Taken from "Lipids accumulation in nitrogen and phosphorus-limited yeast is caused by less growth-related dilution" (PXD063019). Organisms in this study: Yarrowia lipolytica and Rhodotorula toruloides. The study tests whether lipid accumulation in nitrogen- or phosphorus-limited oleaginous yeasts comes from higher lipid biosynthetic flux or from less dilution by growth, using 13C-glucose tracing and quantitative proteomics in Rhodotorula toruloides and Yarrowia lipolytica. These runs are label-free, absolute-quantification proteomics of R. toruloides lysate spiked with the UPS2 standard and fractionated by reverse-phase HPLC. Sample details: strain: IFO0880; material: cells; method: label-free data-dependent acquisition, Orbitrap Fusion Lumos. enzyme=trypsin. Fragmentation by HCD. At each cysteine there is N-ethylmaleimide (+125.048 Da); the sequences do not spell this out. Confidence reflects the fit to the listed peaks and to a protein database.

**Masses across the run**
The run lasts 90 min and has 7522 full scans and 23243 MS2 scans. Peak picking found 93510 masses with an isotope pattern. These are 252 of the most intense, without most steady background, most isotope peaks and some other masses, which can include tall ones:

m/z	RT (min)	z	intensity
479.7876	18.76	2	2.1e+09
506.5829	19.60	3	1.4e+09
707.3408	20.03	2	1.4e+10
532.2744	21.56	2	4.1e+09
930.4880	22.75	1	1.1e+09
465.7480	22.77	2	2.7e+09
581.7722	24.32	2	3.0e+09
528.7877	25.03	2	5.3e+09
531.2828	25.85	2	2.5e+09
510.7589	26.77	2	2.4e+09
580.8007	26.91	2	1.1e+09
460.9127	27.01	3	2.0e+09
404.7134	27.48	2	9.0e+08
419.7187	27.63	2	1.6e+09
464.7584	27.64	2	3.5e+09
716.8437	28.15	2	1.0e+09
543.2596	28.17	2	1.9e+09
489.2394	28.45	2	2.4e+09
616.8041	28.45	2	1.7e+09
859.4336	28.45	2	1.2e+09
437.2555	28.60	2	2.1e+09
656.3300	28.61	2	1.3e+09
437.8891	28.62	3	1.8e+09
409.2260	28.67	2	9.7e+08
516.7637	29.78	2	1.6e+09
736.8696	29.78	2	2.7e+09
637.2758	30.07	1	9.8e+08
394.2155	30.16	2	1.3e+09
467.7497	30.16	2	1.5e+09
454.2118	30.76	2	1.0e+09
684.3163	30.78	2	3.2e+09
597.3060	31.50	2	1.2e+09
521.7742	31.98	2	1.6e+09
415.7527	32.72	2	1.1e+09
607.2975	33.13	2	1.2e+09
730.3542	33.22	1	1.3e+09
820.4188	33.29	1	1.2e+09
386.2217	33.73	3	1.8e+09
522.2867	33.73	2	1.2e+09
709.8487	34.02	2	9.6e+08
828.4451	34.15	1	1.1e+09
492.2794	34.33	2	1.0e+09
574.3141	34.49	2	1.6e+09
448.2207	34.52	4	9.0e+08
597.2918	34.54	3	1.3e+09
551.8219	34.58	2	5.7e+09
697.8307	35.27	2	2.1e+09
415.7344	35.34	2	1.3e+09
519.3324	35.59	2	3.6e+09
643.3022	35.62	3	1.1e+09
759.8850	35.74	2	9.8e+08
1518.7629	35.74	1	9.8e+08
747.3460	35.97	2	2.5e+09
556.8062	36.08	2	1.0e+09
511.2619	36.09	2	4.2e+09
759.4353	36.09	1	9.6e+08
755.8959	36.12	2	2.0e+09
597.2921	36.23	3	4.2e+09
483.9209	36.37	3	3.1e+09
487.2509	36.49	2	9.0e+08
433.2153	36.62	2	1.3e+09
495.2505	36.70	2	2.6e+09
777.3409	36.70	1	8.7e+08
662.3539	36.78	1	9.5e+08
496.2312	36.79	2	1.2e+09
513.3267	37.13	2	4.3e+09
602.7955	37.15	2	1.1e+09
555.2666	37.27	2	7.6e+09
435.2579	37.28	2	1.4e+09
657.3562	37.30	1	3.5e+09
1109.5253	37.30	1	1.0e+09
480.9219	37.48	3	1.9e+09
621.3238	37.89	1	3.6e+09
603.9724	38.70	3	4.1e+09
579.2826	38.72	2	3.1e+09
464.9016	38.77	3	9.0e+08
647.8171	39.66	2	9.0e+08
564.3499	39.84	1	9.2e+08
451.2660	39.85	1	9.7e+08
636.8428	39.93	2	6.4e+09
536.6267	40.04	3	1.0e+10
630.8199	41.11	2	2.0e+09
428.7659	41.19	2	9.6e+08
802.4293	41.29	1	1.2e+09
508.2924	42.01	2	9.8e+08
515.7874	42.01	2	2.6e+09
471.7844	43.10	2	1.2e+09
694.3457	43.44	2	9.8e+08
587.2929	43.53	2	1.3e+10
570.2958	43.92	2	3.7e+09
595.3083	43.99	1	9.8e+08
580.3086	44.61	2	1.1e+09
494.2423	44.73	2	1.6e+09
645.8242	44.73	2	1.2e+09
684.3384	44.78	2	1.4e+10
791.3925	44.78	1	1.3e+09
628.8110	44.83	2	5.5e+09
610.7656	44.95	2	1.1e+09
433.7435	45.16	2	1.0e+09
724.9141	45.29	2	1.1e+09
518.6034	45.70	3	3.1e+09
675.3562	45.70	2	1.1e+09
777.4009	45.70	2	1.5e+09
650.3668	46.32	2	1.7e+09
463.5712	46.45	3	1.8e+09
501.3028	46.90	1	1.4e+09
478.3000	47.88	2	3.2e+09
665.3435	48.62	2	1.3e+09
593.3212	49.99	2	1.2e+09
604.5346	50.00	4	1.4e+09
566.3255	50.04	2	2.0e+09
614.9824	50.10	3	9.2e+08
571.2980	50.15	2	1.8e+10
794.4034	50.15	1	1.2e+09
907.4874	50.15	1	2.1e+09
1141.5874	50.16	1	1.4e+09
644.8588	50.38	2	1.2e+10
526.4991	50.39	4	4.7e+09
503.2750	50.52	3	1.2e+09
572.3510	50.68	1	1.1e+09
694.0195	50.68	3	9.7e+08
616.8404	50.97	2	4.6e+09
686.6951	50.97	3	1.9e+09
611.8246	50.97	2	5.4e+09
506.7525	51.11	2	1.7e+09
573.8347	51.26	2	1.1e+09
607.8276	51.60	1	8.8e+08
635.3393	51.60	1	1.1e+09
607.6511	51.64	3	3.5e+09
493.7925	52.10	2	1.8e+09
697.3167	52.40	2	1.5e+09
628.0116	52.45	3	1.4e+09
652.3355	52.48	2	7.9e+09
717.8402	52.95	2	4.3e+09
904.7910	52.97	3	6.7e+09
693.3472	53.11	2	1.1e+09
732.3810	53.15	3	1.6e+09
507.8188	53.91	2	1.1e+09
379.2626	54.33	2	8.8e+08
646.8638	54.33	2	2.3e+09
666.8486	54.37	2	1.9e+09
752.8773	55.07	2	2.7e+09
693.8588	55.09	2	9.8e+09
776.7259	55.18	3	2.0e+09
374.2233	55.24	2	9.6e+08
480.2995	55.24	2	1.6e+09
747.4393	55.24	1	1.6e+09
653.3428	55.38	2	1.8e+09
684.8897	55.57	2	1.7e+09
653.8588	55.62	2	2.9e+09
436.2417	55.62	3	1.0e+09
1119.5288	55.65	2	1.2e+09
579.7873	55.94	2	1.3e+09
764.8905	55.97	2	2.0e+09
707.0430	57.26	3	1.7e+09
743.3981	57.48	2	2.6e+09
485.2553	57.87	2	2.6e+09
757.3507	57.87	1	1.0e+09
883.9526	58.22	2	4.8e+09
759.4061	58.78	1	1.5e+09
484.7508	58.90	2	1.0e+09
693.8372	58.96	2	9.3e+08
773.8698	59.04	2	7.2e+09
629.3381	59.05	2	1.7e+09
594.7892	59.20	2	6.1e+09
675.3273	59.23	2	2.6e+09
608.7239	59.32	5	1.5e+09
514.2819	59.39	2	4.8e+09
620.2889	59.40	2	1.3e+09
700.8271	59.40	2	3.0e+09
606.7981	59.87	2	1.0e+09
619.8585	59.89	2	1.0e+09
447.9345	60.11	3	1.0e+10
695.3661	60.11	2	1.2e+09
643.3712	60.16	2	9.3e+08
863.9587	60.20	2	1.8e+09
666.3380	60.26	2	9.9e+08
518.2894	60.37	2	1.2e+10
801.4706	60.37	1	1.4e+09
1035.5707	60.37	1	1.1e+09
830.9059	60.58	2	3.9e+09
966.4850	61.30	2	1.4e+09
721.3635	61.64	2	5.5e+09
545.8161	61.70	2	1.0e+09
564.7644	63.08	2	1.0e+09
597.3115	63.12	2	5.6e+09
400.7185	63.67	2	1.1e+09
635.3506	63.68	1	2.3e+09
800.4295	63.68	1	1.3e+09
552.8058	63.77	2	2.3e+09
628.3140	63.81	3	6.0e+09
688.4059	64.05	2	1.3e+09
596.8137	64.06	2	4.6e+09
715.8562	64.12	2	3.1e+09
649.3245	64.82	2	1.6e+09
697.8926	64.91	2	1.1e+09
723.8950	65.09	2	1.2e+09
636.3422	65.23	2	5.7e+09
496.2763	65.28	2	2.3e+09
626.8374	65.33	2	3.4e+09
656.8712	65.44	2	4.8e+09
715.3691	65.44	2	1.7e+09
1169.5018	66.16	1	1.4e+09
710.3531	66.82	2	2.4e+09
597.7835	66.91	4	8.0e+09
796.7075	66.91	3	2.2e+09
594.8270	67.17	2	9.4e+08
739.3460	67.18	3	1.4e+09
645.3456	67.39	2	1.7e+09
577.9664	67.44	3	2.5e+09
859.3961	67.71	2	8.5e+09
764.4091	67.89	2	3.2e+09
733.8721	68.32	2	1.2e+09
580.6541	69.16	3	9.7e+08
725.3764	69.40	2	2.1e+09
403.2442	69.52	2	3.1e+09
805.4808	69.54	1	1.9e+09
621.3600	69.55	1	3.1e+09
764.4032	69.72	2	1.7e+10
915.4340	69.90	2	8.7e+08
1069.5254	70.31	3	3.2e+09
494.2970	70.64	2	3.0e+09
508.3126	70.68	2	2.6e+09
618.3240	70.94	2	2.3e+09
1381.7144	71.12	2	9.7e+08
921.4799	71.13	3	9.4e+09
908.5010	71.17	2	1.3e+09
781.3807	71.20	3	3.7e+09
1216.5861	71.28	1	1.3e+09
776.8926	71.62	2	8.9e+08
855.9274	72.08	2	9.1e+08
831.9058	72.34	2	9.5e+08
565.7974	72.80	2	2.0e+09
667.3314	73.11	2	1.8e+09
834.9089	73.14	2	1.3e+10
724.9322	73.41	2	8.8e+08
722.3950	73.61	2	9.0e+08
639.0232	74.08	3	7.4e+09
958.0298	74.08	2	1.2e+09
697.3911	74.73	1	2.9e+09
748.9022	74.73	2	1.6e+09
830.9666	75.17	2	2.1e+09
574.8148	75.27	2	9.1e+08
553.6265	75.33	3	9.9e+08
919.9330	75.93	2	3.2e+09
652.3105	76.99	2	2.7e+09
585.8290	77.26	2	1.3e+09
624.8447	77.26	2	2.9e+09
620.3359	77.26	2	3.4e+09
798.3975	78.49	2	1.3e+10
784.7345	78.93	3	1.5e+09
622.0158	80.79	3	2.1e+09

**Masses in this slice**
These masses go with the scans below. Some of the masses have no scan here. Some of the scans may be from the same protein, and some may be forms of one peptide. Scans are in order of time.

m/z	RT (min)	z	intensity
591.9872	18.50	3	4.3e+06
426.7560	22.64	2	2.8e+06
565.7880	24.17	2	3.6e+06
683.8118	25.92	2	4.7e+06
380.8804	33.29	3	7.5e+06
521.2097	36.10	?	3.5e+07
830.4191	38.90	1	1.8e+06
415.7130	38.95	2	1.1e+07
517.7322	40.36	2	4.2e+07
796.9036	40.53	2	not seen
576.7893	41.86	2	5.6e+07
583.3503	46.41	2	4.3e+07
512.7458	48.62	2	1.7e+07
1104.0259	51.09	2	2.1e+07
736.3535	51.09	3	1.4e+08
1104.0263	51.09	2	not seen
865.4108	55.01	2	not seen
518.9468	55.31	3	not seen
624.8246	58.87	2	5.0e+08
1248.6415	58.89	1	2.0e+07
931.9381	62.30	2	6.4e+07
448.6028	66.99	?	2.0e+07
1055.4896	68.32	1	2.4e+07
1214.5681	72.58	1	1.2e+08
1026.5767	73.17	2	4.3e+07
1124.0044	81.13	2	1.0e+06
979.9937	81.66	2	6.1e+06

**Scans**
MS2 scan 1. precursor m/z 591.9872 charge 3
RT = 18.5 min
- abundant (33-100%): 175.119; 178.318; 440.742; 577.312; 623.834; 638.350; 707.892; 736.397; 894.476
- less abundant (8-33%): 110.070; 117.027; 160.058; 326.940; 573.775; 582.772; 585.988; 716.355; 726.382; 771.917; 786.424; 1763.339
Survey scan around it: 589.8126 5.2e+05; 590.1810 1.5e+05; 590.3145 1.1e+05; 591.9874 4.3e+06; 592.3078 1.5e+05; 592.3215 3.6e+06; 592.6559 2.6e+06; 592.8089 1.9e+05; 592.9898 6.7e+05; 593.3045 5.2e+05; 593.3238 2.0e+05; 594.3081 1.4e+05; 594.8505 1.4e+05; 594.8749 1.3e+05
Candidates, best first:
* [Acetyl]-ATQRPQRPAPTPQQR | fairly confident, 90%
Source protein: linoleate 8R-lipoxygenase (FGENESH: predicted gene_11.116, A0A0K3CJB8)
Fragment annotation: 175.12 -> y1; 440.74 -> b7²⁺; 585.99 -> precursor-H2O³⁺; 623.83 -> b11²⁺; 638.35 -> y11²⁺; 707.89 -> y12-NH3²⁺; 726.38 -> y6; 736.40 -> b13²⁺; 771.92 -> y13-NH3²⁺; 894.48 -> y8

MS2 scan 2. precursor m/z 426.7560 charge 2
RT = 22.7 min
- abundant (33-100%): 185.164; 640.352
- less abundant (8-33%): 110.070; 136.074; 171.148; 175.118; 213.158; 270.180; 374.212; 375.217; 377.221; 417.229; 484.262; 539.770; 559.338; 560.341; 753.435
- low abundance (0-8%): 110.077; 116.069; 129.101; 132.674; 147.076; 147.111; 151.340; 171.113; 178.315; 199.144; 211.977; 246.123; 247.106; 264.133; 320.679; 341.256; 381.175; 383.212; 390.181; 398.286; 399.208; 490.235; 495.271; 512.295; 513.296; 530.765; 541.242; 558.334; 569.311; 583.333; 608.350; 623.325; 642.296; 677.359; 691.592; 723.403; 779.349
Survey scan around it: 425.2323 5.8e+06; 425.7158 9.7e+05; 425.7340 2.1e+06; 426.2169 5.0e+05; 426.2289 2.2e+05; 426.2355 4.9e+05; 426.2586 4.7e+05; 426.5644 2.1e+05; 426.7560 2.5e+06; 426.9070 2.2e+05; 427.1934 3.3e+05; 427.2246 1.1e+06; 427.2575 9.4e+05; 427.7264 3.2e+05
Candidates, best first:
* VLGVTAHR | confident, 99%
Source protein: RHTO0S08e05204g1_1 (RHTO0S_08e05204g, A0A061B7A1)
Fragment annotation: 110.07 -> H immonium; 171.11 -> internal-LG; 175.12 -> y1; 185.16 -> a2; 213.16 -> b2; 270.18 -> b3; 320.68 -> y6²⁺; 377.22 -> y7²⁺; 383.21 -> y3; 484.26 -> y4; 583.33 -> y5; 623.33 -> y6-NH3; 640.35 -> y6; 753.44 -> y7

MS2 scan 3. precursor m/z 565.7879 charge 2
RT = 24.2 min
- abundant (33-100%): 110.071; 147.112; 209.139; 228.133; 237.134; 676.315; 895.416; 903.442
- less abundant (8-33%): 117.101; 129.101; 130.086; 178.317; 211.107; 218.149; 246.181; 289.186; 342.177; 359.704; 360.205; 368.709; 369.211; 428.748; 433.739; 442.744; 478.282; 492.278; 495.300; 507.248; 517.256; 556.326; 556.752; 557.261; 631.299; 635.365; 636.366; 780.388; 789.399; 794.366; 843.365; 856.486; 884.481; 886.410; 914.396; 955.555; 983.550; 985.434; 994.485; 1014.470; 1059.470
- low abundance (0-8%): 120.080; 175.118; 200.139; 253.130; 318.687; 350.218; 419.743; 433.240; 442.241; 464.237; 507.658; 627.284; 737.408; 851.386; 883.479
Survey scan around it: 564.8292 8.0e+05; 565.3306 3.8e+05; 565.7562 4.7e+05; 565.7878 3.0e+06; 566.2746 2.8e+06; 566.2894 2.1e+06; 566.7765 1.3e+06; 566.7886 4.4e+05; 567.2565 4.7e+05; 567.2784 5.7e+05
Candidates, best first:
* VQNLPDDTTK | confident, 99%
Source protein: RHTO0S08e05204g1_1 (RHTO0S_08e05204g, A0A061B7A1)
Fragment annotation: 129.10 -> y1-H2O; 130.09 -> y1-NH3; 147.11 -> y1; 200.14 -> a2; 211.11 -> b2-NH3; 228.13 -> b2; 342.18 -> b3; 464.24 -> y4; 507.25 -> y9-H2O²⁺; 676.32 -> y6; 789.40 -> y7; 886.41 -> y8-NH3; 903.44 -> y8; 1014.47 -> y9-NH3

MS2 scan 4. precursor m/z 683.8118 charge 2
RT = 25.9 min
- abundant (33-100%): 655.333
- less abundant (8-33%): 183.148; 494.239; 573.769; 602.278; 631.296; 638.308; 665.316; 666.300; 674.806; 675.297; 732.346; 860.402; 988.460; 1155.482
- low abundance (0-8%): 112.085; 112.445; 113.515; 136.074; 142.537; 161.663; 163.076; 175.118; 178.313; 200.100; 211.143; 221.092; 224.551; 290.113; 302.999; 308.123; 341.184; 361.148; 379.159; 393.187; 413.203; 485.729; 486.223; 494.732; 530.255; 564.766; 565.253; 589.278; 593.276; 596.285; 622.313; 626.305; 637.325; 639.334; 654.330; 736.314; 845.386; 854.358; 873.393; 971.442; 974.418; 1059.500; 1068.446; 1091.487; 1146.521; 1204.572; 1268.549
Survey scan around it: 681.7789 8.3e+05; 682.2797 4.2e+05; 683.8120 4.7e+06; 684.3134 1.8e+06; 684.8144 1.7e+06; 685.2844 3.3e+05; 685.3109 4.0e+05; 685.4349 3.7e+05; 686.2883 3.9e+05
Candidates, best first:
* YGSAQQTHTSMR | confident, 99%
Source protein: Signal recognition particle receptor subunit beta (FGENESH: predicted gene_7.404, A0A0K3CGR3)
Fragment annotation: 112.09 -> R-NH3 immonium; 136.07 -> Y immonium; 175.12 -> y1; 221.09 -> b2; 290.11 -> b3-H2O; 308.12 -> b3; 361.15 -> b4-H2O; 379.16 -> b4; 393.19 -> y3; 485.73 -> y8-H2O²⁺; 486.22 -> y8-NH3²⁺; 494.24 -> y4; 494.73 -> y8²⁺; 530.26 -> y9²⁺; 564.77 -> y10-H2O²⁺; 565.25 -> y10-NH3²⁺; 573.77 -> y10²⁺; 593.28 -> y11-H2O²⁺; 602.28 -> y11²⁺; 631.30 -> y5; 674.81 -> precursor-H2O²⁺; 675.30 -> precursor-NH3²⁺; 732.35 -> y6; 736.31 -> b7; 845.39 -> a8; 860.40 -> y7; 873.39 -> b8; 971.44 -> y8-NH3; 974.42 -> b9; 988.46 -> y8; 1059.50 -> y9; 1146.52 -> y10

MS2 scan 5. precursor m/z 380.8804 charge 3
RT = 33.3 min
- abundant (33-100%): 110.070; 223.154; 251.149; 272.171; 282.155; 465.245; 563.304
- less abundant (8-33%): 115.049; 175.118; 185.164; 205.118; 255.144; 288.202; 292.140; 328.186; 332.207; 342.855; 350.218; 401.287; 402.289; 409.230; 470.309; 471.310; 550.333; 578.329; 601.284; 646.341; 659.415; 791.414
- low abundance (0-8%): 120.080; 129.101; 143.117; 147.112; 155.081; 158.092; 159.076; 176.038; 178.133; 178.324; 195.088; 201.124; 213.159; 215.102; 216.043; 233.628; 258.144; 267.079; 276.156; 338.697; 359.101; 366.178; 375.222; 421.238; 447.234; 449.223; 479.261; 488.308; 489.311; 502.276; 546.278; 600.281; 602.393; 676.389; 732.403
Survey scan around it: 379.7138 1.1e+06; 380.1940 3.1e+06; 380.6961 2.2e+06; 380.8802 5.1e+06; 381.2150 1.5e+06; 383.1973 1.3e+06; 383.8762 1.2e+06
Candidates, best first:
* HLVDLPGHPR | tentative, 50%
* HIVDLPGHPR | tentative, 50%
Source protein: Signal recognition particle receptor subunit beta (FGENESH: predicted gene_7.404, A0A0K3CGR3)
Fragment annotation (first sequence): 110.07 -> H immonium; 155.08 -> internal-PG; 158.09 -> y1-NH3; 175.12 -> y1; 185.16 -> internal-LV-CO; 195.09 -> internal-GH; 205.12 -> y3²⁺; 213.16 -> internal-LV; 215.10 -> internal-VD; 223.15 -> a2; 233.63 -> y4²⁺; 251.15 -> b2; 255.14 -> y2-NH3; 272.17 -> y2; 282.16 -> y5²⁺; 292.14 -> internal-PGH; 328.19 -> internal-LVD; 332.21 -> b3-H2O; 338.70 -> y6²⁺; 350.22 -> b3; 409.23 -> y3; 447.23 -> b4-H2O; 449.22 -> y4-NH3; 465.25 -> b4; 546.28 -> y5-NH3; 550.33 -> a5; 563.30 -> y5; 578.33 -> b5; 676.39 -> y6; 732.40 -> b7; 791.41 -> y7

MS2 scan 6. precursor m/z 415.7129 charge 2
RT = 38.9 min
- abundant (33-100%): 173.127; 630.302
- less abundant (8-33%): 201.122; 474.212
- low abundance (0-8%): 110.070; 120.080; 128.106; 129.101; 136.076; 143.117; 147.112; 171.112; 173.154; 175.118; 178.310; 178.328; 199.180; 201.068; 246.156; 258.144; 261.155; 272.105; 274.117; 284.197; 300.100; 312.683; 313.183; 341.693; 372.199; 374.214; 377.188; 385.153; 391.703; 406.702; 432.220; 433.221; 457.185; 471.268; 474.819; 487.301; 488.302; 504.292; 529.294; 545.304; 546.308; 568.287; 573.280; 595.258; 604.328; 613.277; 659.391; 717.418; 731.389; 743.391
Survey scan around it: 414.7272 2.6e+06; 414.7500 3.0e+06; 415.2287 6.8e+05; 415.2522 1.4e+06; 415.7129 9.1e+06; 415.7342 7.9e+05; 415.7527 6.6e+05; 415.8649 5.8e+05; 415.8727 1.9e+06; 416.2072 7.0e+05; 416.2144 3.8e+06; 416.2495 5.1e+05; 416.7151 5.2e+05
Candidates, best first:
* SLGVCAR | confident, 99%
Source protein: peptidyl-tRNA hydrolase (Rt10032_c07g3226, A0A511KFR4)
Fragment annotation: 143.12 -> internal-LG-CO; 171.11 -> internal-LG; 173.13 -> a2; 175.12 -> y1; 201.12 -> b2; 246.16 -> y2; 258.14 -> b3; 272.11 -> internal-CA-CO; 300.10 -> internal-CA; 372.20 -> y6²⁺; 385.15 -> internal-GVC; 457.19 -> y3-NH3; 474.21 -> y3; 573.28 -> y4; 613.28 -> y5-NH3; 630.30 -> y5; 743.39 -> y6

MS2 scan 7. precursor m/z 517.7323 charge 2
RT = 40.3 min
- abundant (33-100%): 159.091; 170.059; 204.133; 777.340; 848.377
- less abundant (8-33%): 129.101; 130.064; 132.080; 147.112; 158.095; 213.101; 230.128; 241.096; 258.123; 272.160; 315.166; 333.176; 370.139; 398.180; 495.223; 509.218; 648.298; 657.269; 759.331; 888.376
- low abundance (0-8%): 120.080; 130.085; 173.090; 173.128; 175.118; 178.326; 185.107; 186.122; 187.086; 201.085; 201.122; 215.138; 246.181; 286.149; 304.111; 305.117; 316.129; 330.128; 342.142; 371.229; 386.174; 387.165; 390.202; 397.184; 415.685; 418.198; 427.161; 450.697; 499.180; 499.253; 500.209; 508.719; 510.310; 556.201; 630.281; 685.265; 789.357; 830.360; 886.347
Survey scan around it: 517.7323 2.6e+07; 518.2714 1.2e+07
Candidates, best first:
* WAEEWEGK | confident, 99%
Source protein: Galactose-1-phosphate uridylyltransferase (AAT19DRAFT_11332, A0A2S9ZXY1)
Fragment annotation: 129.10 -> y1-H2O; 130.09 -> y1-NH3; 147.11 -> y1; 159.09 -> W immonium; 173.09 -> internal-AE-CO; 186.12 -> y2-H2O; 201.09 -> internal-AE; 204.13 -> y2; 230.13 -> a2; 258.12 -> b2; 315.17 -> y3-H2O; 316.13 -> internal-EW; 330.13 -> internal-AEE; 333.18 -> y3; 387.17 -> b3; 415.69 -> y7-H2O²⁺; 508.72 -> precursor-H2O²⁺; 509.22 -> precursor-NH3²⁺; 630.28 -> y5-H2O; 648.30 -> y5; 759.33 -> y6-H2O; 777.34 -> y6; 830.36 -> y7-H2O; 848.38 -> y7

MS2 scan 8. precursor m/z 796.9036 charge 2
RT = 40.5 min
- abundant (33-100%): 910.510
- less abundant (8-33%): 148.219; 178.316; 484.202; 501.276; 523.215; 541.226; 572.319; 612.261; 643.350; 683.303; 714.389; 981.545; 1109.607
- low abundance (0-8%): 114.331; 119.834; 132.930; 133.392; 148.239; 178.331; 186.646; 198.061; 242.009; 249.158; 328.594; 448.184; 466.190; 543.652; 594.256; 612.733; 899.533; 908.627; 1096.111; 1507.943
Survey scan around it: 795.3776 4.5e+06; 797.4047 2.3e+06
Candidates, best first:
* [Gln->pyro-Glu]-QAAETGAAPVAAAPTQR | confident, 99%
Source protein: RHTO0S08e05204g1_1 (RHTO0S_08e05204g, A0A061B7A1)
Fragment annotation: 466.19 -> b5-H2O; 484.20 -> b5; 501.28 -> y4; 523.22 -> b6-H2O; 541.23 -> b6; 572.32 -> y5; 594.26 -> b7-H2O; 612.26 -> b7; 643.35 -> y6; 683.30 -> b8; 714.39 -> y7; 910.51 -> y9; 981.55 -> y10; 1109.61 -> y12

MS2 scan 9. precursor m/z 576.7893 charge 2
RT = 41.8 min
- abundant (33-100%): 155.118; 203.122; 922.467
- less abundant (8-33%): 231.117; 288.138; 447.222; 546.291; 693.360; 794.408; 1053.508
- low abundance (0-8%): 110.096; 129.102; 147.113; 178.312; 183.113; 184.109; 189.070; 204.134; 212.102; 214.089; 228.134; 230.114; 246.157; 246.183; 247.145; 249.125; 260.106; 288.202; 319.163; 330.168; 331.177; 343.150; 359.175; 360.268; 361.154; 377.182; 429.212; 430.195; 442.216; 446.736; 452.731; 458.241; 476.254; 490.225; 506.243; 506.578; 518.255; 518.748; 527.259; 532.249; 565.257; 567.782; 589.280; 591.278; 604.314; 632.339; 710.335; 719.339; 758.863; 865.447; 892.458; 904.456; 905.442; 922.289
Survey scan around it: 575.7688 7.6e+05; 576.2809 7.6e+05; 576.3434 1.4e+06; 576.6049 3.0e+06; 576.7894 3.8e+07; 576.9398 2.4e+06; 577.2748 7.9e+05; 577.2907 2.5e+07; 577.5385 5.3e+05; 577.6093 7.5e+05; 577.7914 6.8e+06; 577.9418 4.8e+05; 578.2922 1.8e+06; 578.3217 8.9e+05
Candidates, best first:
* VMGATFVQDGK | confident, 99%
Source protein: Chromatin remodelling complex Rsc7/Swp82 subunit-domain containing protein (AAT19DRAFT_9381, A0A2T0A217)
Fragment annotation: 129.10 -> y1-H2O; 147.11 -> y1; 189.07 -> internal-MG; 203.12 -> a2; 204.13 -> y2; 212.10 -> internal-GAT-H2O; 228.13 -> internal-VQ; 230.11 -> internal-GAT; 231.12 -> b2; 247.15 -> internal-FV; 249.13 -> internal-TF; 260.11 -> internal-MGA; 288.14 -> b3; 319.16 -> y3; 359.18 -> b4; 361.15 -> internal-MGAT; 377.18 -> internal-GATF; 429.21 -> y4-H2O; 430.20 -> y4-NH3; 442.22 -> b5-H2O; 447.22 -> y4; 452.73 -> y9-H2O²⁺; 476.25 -> internal-TFVQ; 518.26 -> y10-H2O²⁺; 518.75 -> y10-NH3²⁺; 527.26 -> y10²⁺; 546.29 -> y5; 567.78 -> precursor-H2O²⁺; 589.28 -> b6-H2O; 693.36 -> y6; 794.41 -> y7; 865.45 -> y8; 904.46 -> y9-H2O; 905.44 -> y9-NH3; 922.47 -> y9; 1053.51 -> y10

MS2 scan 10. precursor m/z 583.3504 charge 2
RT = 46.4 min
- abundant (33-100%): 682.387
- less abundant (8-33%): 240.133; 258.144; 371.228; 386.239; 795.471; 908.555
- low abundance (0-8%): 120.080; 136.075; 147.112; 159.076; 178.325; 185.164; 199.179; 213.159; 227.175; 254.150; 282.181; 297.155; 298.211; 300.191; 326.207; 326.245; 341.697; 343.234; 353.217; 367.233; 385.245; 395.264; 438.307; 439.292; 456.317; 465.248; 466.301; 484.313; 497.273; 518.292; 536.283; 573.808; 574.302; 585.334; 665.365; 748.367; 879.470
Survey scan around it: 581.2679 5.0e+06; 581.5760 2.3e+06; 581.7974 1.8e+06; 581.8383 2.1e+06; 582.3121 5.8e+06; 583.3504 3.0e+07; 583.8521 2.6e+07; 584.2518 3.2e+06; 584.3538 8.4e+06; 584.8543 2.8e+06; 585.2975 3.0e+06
Candidates, best first:
* ASVLIPAQPAAK | confident, 99%
Source protein: Proteophosphoglycan ppg4 (FGENESH: predicted gene_8.232, A0A0K3CMV7)
Fragment annotation: 147.11 -> y1; 159.08 -> b2; 185.16 -> internal-VL-CO; 199.18 -> internal-LI-CO; 213.16 -> internal-VL; 227.18 -> internal-LI; 240.13 -> b3-H2O; 258.14 -> b3; 282.18 -> internal-IPA; 297.16 -> internal-PAQ; 300.19 -> internal-SVL; 326.25 -> internal-VLI; 341.70 -> y7²⁺; 343.23 -> a4; 353.22 -> b4-H2O; 371.23 -> b4; 386.24 -> y4; 395.26 -> internal-LIPA; 456.32 -> a5; 465.25 -> internal-PAQPA; 466.30 -> b5-H2O; 484.31 -> b5; 497.27 -> y5-NH3; 536.28 -> internal-PAQPAA; 585.33 -> y6; 665.37 -> y7-NH3; 682.39 -> y7; 795.47 -> y8; 908.56 -> y9

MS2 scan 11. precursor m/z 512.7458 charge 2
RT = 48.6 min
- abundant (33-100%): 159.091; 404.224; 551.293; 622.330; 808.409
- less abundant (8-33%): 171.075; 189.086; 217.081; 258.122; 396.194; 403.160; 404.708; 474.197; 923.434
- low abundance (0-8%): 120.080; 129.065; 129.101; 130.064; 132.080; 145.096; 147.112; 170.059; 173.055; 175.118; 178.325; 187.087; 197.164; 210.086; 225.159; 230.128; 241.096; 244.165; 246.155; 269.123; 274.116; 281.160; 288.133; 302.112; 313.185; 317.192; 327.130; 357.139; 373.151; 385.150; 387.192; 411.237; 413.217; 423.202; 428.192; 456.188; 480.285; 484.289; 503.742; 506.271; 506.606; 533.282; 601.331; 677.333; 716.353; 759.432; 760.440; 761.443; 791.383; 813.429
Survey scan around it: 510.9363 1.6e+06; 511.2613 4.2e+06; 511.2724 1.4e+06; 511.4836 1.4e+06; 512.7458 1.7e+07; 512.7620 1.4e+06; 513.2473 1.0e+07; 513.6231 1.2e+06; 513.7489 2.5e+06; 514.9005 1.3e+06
Candidates, best first:
* TDWAFSAAR | confident, 99%
Source protein: Proteophosphoglycan ppg4 (FGENESH: predicted gene_8.232, A0A0K3CMV7)
Fragment annotation: 120.08 -> F immonium; 159.09 -> W immonium; 175.12 -> y1; 189.09 -> a2; 217.08 -> b2; 230.13 -> internal-WA-CO; 246.16 -> y2; 258.12 -> internal-WA; 274.12 -> internal-DW-CO; 302.11 -> internal-DW; 317.19 -> y3; 373.15 -> internal-DWA; 385.15 -> b3-H2O; 396.19 -> y7-NH3²⁺; 403.16 -> b3; 404.22 -> y4; 404.71 -> y7²⁺; 456.19 -> b4-H2O; 474.20 -> b4; 503.74 -> precursor-H2O²⁺; 533.28 -> y5-H2O; 551.29 -> y5; 622.33 -> y6; 791.38 -> y7-NH3; 808.41 -> y7; 923.43 -> y8

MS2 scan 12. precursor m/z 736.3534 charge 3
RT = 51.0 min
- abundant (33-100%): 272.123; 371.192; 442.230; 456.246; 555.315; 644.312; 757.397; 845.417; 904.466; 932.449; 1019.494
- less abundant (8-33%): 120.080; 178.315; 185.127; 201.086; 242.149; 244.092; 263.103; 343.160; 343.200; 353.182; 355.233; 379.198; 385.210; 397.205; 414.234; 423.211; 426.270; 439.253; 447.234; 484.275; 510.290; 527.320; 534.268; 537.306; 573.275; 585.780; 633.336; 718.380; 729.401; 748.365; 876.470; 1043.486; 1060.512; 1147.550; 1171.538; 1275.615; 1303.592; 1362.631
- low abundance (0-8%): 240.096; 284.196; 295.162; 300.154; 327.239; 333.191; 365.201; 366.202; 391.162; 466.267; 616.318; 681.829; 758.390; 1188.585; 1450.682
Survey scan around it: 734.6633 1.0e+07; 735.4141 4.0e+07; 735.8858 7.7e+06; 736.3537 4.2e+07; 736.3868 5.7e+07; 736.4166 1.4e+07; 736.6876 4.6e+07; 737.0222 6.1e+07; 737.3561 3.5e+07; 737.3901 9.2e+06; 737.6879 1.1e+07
Candidates, best first:
* SRGSGQALFDQQSPDVSGGWK | confident, 99%
Source protein: BY PROTMAP: gi|472587996|gb|EMS25492.1| SH3 domain protein [Rhodosporidium toruloides NP11] gi|647401501|emb|CDR47791.1| RHTO0S15e01904g1_1 [Rhodosporidium toruloides] (FGENESH: predicted gene_7.454, A0A0K3CGZ4)
Fragment annotation: 120.08 -> F immonium; 185.13 -> internal-AL; 244.09 -> internal-DQ; 263.10 -> internal-FD; 333.19 -> y2; 379.20 -> b8²⁺; 391.16 -> internal-FDQ; 423.21 -> y8²⁺; 447.23 -> y4; 534.27 -> y5; 573.28 -> b6; 585.78 -> y11-H2O²⁺; 616.32 -> a7; 633.34 -> y6; 644.31 -> b7; 681.83 -> b13²⁺; 729.40 -> a8; 748.37 -> y7; 757.40 -> b8; 845.42 -> y8; 876.47 -> a9; 904.47 -> b9; 932.45 -> y9; 1019.49 -> b10; 1043.49 -> y10-NH3; 1060.51 -> y10; 1147.55 -> b11; 1171.54 -> y11-NH3; 1275.62 -> b12; 1303.59 -> y12; 1362.63 -> b13

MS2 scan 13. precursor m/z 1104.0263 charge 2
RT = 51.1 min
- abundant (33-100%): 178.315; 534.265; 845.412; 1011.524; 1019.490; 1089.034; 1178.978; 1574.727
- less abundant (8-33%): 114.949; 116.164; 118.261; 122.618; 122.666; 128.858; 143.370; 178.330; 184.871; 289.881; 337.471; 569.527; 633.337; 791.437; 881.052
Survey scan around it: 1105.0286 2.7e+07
The same neutral mass as scan 12, in a different charge state and at about the same time. Recurring here: that scan's b10, y5, y6 and y8.
Candidates, best first:
* SRGSGQALFDQQSPDVSGGWK | tentative, 60%
* none of these | tentative, 40%
Source protein: BY PROTMAP: gi|472587996|gb|EMS25492.1| SH3 domain protein [Rhodosporidium toruloides NP11] gi|647401501|emb|CDR47791.1| RHTO0S15e01904g1_1 [Rhodosporidium toruloides] (FGENESH: predicted gene_7.454, A0A0K3CGZ4), if the peptide is right
Fragment annotation: 534.27 -> y5; 633.34 -> y6; 845.41 -> y8; 1019.49 -> b10; 1574.73 -> b15

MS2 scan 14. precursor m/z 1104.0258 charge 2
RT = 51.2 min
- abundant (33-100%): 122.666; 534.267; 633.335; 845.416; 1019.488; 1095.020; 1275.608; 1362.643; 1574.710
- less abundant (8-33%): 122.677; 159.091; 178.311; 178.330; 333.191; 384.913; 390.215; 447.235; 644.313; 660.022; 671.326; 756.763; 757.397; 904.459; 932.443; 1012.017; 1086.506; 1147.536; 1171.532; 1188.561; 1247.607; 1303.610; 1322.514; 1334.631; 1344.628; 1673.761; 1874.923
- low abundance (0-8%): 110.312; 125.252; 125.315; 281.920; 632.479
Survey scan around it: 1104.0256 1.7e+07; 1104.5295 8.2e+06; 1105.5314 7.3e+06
Same neutral mass as scan 12, at another charge and at about the same time. Shared peaks include that scan's b13, y2, y4, y5, y6, y8, y9 and y12.
Candidates, best first:
* SRGSGQALFDQQSPDVSGGWK | confident, 99%
Source protein: BY PROTMAP: gi|472587996|gb|EMS25492.1| SH3 domain protein [Rhodosporidium toruloides NP11] gi|647401501|emb|CDR47791.1| RHTO0S15e01904g1_1 [Rhodosporidium toruloides] (FGENESH: predicted gene_7.454, A0A0K3CGZ4)
Fragment annotation: 159.09 -> W immonium; 333.19 -> y2; 390.22 -> y3; 447.24 -> y4; 534.27 -> y5; 633.34 -> y6; 644.31 -> b7; 757.40 -> b8; 845.42 -> y8; 904.46 -> b9; 932.44 -> y9; 1019.49 -> b10; 1095.02 -> precursor-H2O²⁺; 1147.54 -> b11; 1171.53 -> y11-NH3; 1188.56 -> y11; 1247.61 -> a12; 1275.61 -> b12; 1303.61 -> y12; 1344.63 -> b13-H2O; 1362.64 -> b13; 1574.71 -> b15; 1673.76 -> b16

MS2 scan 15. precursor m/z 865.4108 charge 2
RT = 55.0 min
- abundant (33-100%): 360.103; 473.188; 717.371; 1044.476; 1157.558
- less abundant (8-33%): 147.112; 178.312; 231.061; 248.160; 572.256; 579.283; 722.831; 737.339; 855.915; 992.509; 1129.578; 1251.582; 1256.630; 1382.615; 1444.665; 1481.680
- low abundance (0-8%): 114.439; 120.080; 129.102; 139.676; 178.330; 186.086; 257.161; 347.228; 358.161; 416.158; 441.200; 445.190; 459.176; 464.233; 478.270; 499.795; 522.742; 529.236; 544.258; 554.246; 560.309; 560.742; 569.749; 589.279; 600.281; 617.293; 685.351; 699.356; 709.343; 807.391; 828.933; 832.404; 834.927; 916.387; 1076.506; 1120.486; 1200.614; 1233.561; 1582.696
Candidates, best first:
* DDEIVLPDDPRGEMK via the M+1 peak | confident, 99%
Source protein: Chromatin remodelling complex Rsc7/Swp82 subunit-domain containing protein (AAT19DRAFT_9381, A0A2T0A217)
Fragment annotation: 129.10 -> y1-H2O; 147.11 -> y1; 231.06 -> b2; 358.16 -> internal-DEI; 360.10 -> b3; 441.20 -> internal-LPDD; 445.19 -> a4; 473.19 -> b4; 522.74 -> y9²⁺; 544.26 -> a5; 554.25 -> b5-H2O; 572.26 -> b5; 579.28 -> y10²⁺; 699.36 -> y6-H2O; 717.37 -> y6; 807.39 -> y14²⁺; 832.40 -> y7; 1044.48 -> y9; 1157.56 -> y10; 1256.63 -> y11; 1582.70 -> b14

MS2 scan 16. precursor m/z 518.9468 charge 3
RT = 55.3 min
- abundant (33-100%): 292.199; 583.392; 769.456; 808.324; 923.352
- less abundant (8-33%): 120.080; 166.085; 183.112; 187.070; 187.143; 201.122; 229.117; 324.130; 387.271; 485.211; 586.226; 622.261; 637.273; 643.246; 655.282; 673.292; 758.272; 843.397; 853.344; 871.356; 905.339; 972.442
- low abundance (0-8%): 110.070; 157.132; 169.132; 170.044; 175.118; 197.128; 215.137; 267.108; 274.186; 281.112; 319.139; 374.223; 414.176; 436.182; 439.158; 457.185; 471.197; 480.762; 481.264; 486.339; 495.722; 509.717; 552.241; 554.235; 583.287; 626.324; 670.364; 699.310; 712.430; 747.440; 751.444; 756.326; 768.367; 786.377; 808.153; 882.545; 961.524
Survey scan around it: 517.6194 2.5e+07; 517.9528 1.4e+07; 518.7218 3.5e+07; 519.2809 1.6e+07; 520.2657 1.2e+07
Candidates, best first:
* HEFASTLGEPVIVR | confident, 99%
Source protein: Major facilitator superfamily domain-containing protein (AAT19DRAFT_15297, A0A2T0A6V2)
Fragment annotation: 110.07 -> H immonium; 120.08 -> F immonium; 175.12 -> y1; 267.11 -> b2; 274.19 -> y2; 292.20 -> y5²⁺; 387.27 -> y3; 414.18 -> b3; 485.21 -> b4; 486.34 -> y4; 554.24 -> b5-H2O; 583.39 -> y5; 655.28 -> b6-H2O; 673.29 -> b6; 712.43 -> y6; 751.44 -> y7-H2O; 768.37 -> b7-H2O; 769.46 -> y7; 786.38 -> b7; 843.40 -> b8; 882.55 -> y8; 972.44 -> b9

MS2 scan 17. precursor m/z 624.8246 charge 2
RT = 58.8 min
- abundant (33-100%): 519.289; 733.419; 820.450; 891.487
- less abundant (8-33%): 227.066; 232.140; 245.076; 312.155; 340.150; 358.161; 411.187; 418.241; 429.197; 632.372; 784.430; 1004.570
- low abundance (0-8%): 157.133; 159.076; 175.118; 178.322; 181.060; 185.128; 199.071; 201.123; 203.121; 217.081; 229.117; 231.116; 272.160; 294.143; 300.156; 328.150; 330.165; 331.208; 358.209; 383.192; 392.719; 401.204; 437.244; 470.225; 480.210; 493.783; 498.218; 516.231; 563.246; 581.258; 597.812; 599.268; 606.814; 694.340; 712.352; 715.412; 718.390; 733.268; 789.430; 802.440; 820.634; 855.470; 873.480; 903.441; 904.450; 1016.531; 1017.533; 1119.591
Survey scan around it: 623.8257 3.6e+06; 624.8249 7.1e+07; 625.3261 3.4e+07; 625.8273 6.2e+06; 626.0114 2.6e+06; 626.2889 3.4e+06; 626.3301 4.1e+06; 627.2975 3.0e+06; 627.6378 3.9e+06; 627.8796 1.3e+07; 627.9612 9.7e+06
Candidates, best first:
* EDLASTLTSVGR | confident, 99%
Source protein: Galactose-1-phosphate uridylyltransferase (AAT19DRAFT_11332, A0A2S9ZXY1)
Fragment annotation: 157.13 -> internal-LA-CO; 159.08 -> internal-AS; 175.12 -> y1; 185.13 -> internal-LA; 201.12 -> internal-DL-CO; 217.08 -> a2; 227.07 -> b2-H2O; 229.12 -> internal-DL; 232.14 -> y2; 245.08 -> b2; 272.16 -> internal-LAS; 300.16 -> internal-DLA; 330.17 -> a3; 331.21 -> y3; 340.15 -> b3-H2O; 358.16 -> b3; 358.21 -> y7-H2O²⁺; 401.20 -> a4; 411.19 -> b4-H2O; 418.24 -> y4; 429.20 -> b4; 437.24 -> y9-H2O²⁺; 493.78 -> y10-H2O²⁺; 498.22 -> b5-H2O; 516.23 -> b5; 519.29 -> y5; 599.27 -> b6-H2O; 632.37 -> y6; 712.35 -> b7-H2O; 715.41 -> y7-H2O; 733.42 -> y7; 802.44 -> y8-H2O; 820.45 -> y8; 873.48 -> y9-H2O; 891.49 -> y9; 1004.57 -> y10; 1119.59 -> y11

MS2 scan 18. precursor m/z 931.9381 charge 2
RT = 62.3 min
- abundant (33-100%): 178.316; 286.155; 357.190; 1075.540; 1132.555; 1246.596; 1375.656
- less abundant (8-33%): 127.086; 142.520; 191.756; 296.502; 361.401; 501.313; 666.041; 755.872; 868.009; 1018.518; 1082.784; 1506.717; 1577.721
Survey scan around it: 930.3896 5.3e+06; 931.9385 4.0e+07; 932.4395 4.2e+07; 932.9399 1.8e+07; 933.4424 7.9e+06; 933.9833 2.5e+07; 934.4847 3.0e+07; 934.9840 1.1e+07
Candidates, best first:
* VWAMENGGSTVDDALAAR | fairly confident, 90%
Source protein: Chromatin remodelling complex Rsc7/Swp82 subunit-domain containing protein (AAT19DRAFT_9381, A0A2T0A217)
Fragment annotation: 286.16 -> b2; 357.19 -> b3; 501.31 -> y5; 1018.52 -> y10; 1075.54 -> y11; 1132.56 -> y12; 1246.60 -> y13; 1375.66 -> y14; 1577.72 -> y16

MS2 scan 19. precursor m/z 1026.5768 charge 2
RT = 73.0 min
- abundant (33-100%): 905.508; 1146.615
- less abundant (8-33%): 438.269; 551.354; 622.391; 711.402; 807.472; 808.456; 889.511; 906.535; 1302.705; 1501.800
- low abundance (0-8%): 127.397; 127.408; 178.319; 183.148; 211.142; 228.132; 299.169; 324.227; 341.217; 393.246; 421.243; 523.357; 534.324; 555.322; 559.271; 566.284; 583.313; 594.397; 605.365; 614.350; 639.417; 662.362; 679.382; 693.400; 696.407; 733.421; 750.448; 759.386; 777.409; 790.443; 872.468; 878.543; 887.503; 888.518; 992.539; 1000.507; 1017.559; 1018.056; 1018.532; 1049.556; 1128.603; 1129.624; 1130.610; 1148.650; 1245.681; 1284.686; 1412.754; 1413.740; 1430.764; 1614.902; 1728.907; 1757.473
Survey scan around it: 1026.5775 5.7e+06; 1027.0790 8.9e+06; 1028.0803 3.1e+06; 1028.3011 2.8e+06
Candidates, best first:
* PLLNLAQGVPGSPPPPELQK | confident, 99%
Source protein: Pyridoxal phosphate-dependent transferase (FGENESH: predicted gene_5.154, A0A0K3CCW2)
Fragment annotation: 183.15 -> a2; 211.14 -> b2; 228.13 -> internal-LN; 299.17 -> internal-NLA; 324.23 -> b3; 341.22 -> internal-LLN; 421.24 -> b4-NH3; 438.27 -> b4; 523.36 -> a5; 534.32 -> b5-NH3; 551.35 -> b5; 594.40 -> a6; 605.37 -> b6-NH3; 614.35 -> y5; 622.39 -> b6; 693.40 -> y6-H2O; 711.40 -> y6; 733.42 -> b7-NH3; 750.45 -> b7; 790.44 -> b8-NH3; 807.47 -> b8; 808.46 -> y7; 878.54 -> a9; 887.50 -> y8-H2O; 888.52 -> b9-H2O; 889.51 -> b9-NH3; 905.51 -> y8; 906.54 -> b9; 992.54 -> y9; 1017.56 -> precursor-H2O²⁺; 1018.06 -> precursor-NH3²⁺; 1049.56 -> y10; 1128.60 -> y11-H2O; 1129.62 -> b12-H2O; 1130.61 -> b12-NH3; 1146.62 -> y11; 1245.68 -> y12; 1284.69 -> y13-H2O; 1302.71 -> y13; 1412.75 -> y14-H2O; 1413.74 -> y14-NH3; 1430.76 -> y14; 1501.80 -> y15; 1614.90 -> y16; 1728.91 -> y17

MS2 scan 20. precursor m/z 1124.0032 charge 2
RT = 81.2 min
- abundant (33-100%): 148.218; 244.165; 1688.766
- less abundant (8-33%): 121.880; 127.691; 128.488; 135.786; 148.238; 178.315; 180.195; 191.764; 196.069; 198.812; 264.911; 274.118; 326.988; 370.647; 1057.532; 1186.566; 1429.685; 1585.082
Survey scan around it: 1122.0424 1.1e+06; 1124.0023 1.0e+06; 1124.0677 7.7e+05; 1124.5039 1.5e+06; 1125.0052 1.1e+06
Candidates, best first:
* SWEGVSGDGWEGWDAEAALPK | fairly confident, 90%
Source protein: Sister chromatid cohesion protein (FGENESH: predicted gene_14.261, A0A0K3CQW4)
Fragment annotation: 244.17 -> y2; 274.12 -> b2; 1057.53 -> y10; 1186.57 -> y11; 1429.69 -> y13; 1688.77 -> y16

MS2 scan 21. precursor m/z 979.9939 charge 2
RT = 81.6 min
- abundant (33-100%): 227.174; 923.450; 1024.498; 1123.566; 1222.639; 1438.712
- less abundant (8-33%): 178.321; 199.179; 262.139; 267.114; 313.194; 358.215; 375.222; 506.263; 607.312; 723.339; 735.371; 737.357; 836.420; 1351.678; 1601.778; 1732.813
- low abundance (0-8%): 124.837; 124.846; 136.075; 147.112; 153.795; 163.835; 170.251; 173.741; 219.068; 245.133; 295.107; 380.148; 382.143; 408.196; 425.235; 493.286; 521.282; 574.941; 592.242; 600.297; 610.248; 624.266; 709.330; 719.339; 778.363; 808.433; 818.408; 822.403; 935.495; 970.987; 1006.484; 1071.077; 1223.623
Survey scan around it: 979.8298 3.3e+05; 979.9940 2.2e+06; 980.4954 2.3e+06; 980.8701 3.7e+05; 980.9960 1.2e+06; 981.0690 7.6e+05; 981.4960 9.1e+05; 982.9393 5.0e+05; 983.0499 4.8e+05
Candidates, best first:
* ILMYSEVVTSTQTMLDK | confident, 99%
Source protein: BY PROTMAP: gi|472583398|gb|EMS21041.1| biotin-[acetyl-CoA-carboxylase] ligase [Rhodosporidium toruloides NP11] gi|647401696|emb|CDR48051.1| RHTO0S16e00188g1_1 [Rhodosporidium toruloides] (FGENESH: predicted gene_9.114, A0A0K3CJR9)
Fragment annotation: 136.08 -> Y immonium; 147.11 -> y1; 199.18 -> a2; 227.17 -> b2; 245.13 -> internal-LM; 262.14 -> y2; 358.22 -> b3; 375.22 -> y3; 380.15 -> internal-YSE; 382.14 -> internal-MYS; 408.20 -> internal-LMY; 493.29 -> a4; 506.26 -> y4; 521.28 -> b4; 607.31 -> y5; 719.34 -> b6-H2O; 735.37 -> y6; 737.36 -> b6; 808.43 -> a7; 818.41 -> b7-H2O; 836.42 -> b7; 923.45 -> y8; 935.50 -> b8; 970.99 -> precursor-H2O²⁺; 1006.48 -> y9-H2O; 1024.50 -> y9; 1123.57 -> b10; 1222.64 -> y11; 1351.68 -> y12; 1438.71 -> y13; 1601.78 -> y14; 1732.81 -> y15

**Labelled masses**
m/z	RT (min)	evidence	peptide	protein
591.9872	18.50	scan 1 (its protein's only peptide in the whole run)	[Acetyl]-ATQRPQRPAPTPQQR	linoleate 8R-lipoxygenase (A0A0K3CJB8) (rests on one peptide)
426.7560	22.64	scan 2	VLGVTAHR	RHTO0S08e05204g1_1 (A0A061B7A1)
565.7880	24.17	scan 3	VQNLPDDTTK	RHTO0S08e05204g1_1 (A0A061B7A1)
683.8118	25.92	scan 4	YGSAQQTHTSMR	Signal recognition particle receptor subunit beta (A0A0K3CGR3)
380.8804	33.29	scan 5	HLVDLPGHPR (I or L uncertain)	Signal recognition particle receptor subunit beta (A0A0K3CGR3)
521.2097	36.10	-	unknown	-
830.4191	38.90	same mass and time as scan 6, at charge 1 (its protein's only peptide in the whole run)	SLGVCAR	peptidyl-tRNA hydrolase (A0A511KFR4) (rests on one peptide)
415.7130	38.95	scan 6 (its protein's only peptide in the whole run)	SLGVCAR	peptidyl-tRNA hydrolase (A0A511KFR4) (rests on one peptide)
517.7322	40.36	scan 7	WAEEWEGK	Galactose-1-phosphate uridylyltransferase (A0A2S9ZXY1)
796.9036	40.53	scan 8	[Gln->pyro-Glu]-QAAETGAAPVAAAPTQR	RHTO0S08e05204g1_1 (A0A061B7A1)
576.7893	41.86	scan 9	VMGATFVQDGK	Chromatin remodelling complex Rsc7/Swp82 subunit-domain containing protein (A0A2T0A217)
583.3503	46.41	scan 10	ASVLIPAQPAAK	Proteophosphoglycan ppg4 (A0A0K3CMV7)
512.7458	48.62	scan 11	TDWAFSAAR	Proteophosphoglycan ppg4 (A0A0K3CMV7)
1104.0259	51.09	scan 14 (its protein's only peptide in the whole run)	SRGSGQALFDQQSPDVSGGWK	BY PROTMAP: gi|472587996|gb|EMS25492.1| SH3 domain protein [Rhodosporidium toruloides NP11] gi|647401501|emb|CDR47791.1| RHTO0S15e01904g1_1 [Rhodosporidium toruloides] (A0A0K3CGZ4) (rests on one peptide)
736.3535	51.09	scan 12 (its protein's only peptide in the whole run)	SRGSGQALFDQQSPDVSGGWK	BY PROTMAP: gi|472587996|gb|EMS25492.1| SH3 domain protein [Rhodosporidium toruloides NP11] gi|647401501|emb|CDR47791.1| RHTO0S15e01904g1_1 [Rhodosporidium toruloides] (A0A0K3CGZ4) (rests on one peptide)
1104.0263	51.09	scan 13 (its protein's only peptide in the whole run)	SRGSGQALFDQQSPDVSGGWK (uncertain)	BY PROTMAP: gi|472587996|gb|EMS25492.1| SH3 domain protein [Rhodosporidium toruloides NP11] gi|647401501|emb|CDR47791.1| RHTO0S15e01904g1_1 [Rhodosporidium toruloides] (A0A0K3CGZ4), if the peptide is right (rests on one peptide)
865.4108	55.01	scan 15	DDEIVLPDDPRGEMK via the M+1 peak	Chromatin remodelling complex Rsc7/Swp82 subunit-domain containing protein (A0A2T0A217)
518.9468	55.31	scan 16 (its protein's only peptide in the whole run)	HEFASTLGEPVIVR	Major facilitator superfamily domain-containing protein (A0A2T0A6V2) (rests on one peptide)
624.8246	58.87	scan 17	EDLASTLTSVGR	Galactose-1-phosphate uridylyltransferase (A0A2S9ZXY1)
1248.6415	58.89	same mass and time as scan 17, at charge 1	EDLASTLTSVGR	Galactose-1-phosphate uridylyltransferase (A0A2S9ZXY1)
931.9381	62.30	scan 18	VWAMENGGSTVDDALAAR	Chromatin remodelling complex Rsc7/Swp82 subunit-domain containing protein (A0A2T0A217)
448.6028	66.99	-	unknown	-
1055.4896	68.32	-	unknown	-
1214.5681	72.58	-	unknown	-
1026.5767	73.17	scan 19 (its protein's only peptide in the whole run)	PLLNLAQGVPGSPPPPELQK	Pyridoxal phosphate-dependent transferase (A0A0K3CCW2) (rests on one peptide)
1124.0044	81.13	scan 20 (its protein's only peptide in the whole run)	SWEGVSGDGWEGWDAEAALPK	Sister chromatid cohesion protein (A0A0K3CQW4) (rests on one peptide)
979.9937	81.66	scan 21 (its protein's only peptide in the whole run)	ILMYSEVVTSTQTMLDK	BY PROTMAP: gi|472583398|gb|EMS21041.1| biotin-[acetyl-CoA-carboxylase] ligase [Rhodosporidium toruloides NP11] gi|647401696|emb|CDR48051.1| RHTO0S16e00188g1_1 [Rhodosporidium toruloides] (A0A0K3CJR9) (rests on one peptide)

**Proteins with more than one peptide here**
- Scans 2, 3 and 8: 3 peptides of RHTO0S08e05204g1_1 (RHTO0S_08e05204g, A0A061B7A1). These scans cover residues 86-93, 182-198 and 216-225 of its 298 residues.
- Scans 4 and 5: 2 peptides of Signal recognition particle receptor subunit beta (FGENESH: predicted gene_7.404, A0A0K3CGR3). These scans cover residues 81-92 and 132-141 of its 376 residues.
- Scans 7 and 17: 2 peptides of Galactose-1-phosphate uridylyltransferase (AAT19DRAFT_11332, A0A2S9ZXY1). These scans cover residues 214-221 and 299-310 of its 405 residues.
- Scans 9, 15 and 18: 3 peptides of Chromatin remodelling complex Rsc7/Swp82 subunit-domain containing protein (AAT19DRAFT_9381, A0A2T0A217). These scans cover residues 72-86, 180-190 and 512-529 of its 553 residues.
- Scans 10 and 11: 2 peptides of Proteophosphoglycan ppg4 (FGENESH: predicted gene_8.232, A0A0K3CMV7). These scans cover residues 20-31 and 495-503 of its 636 residues.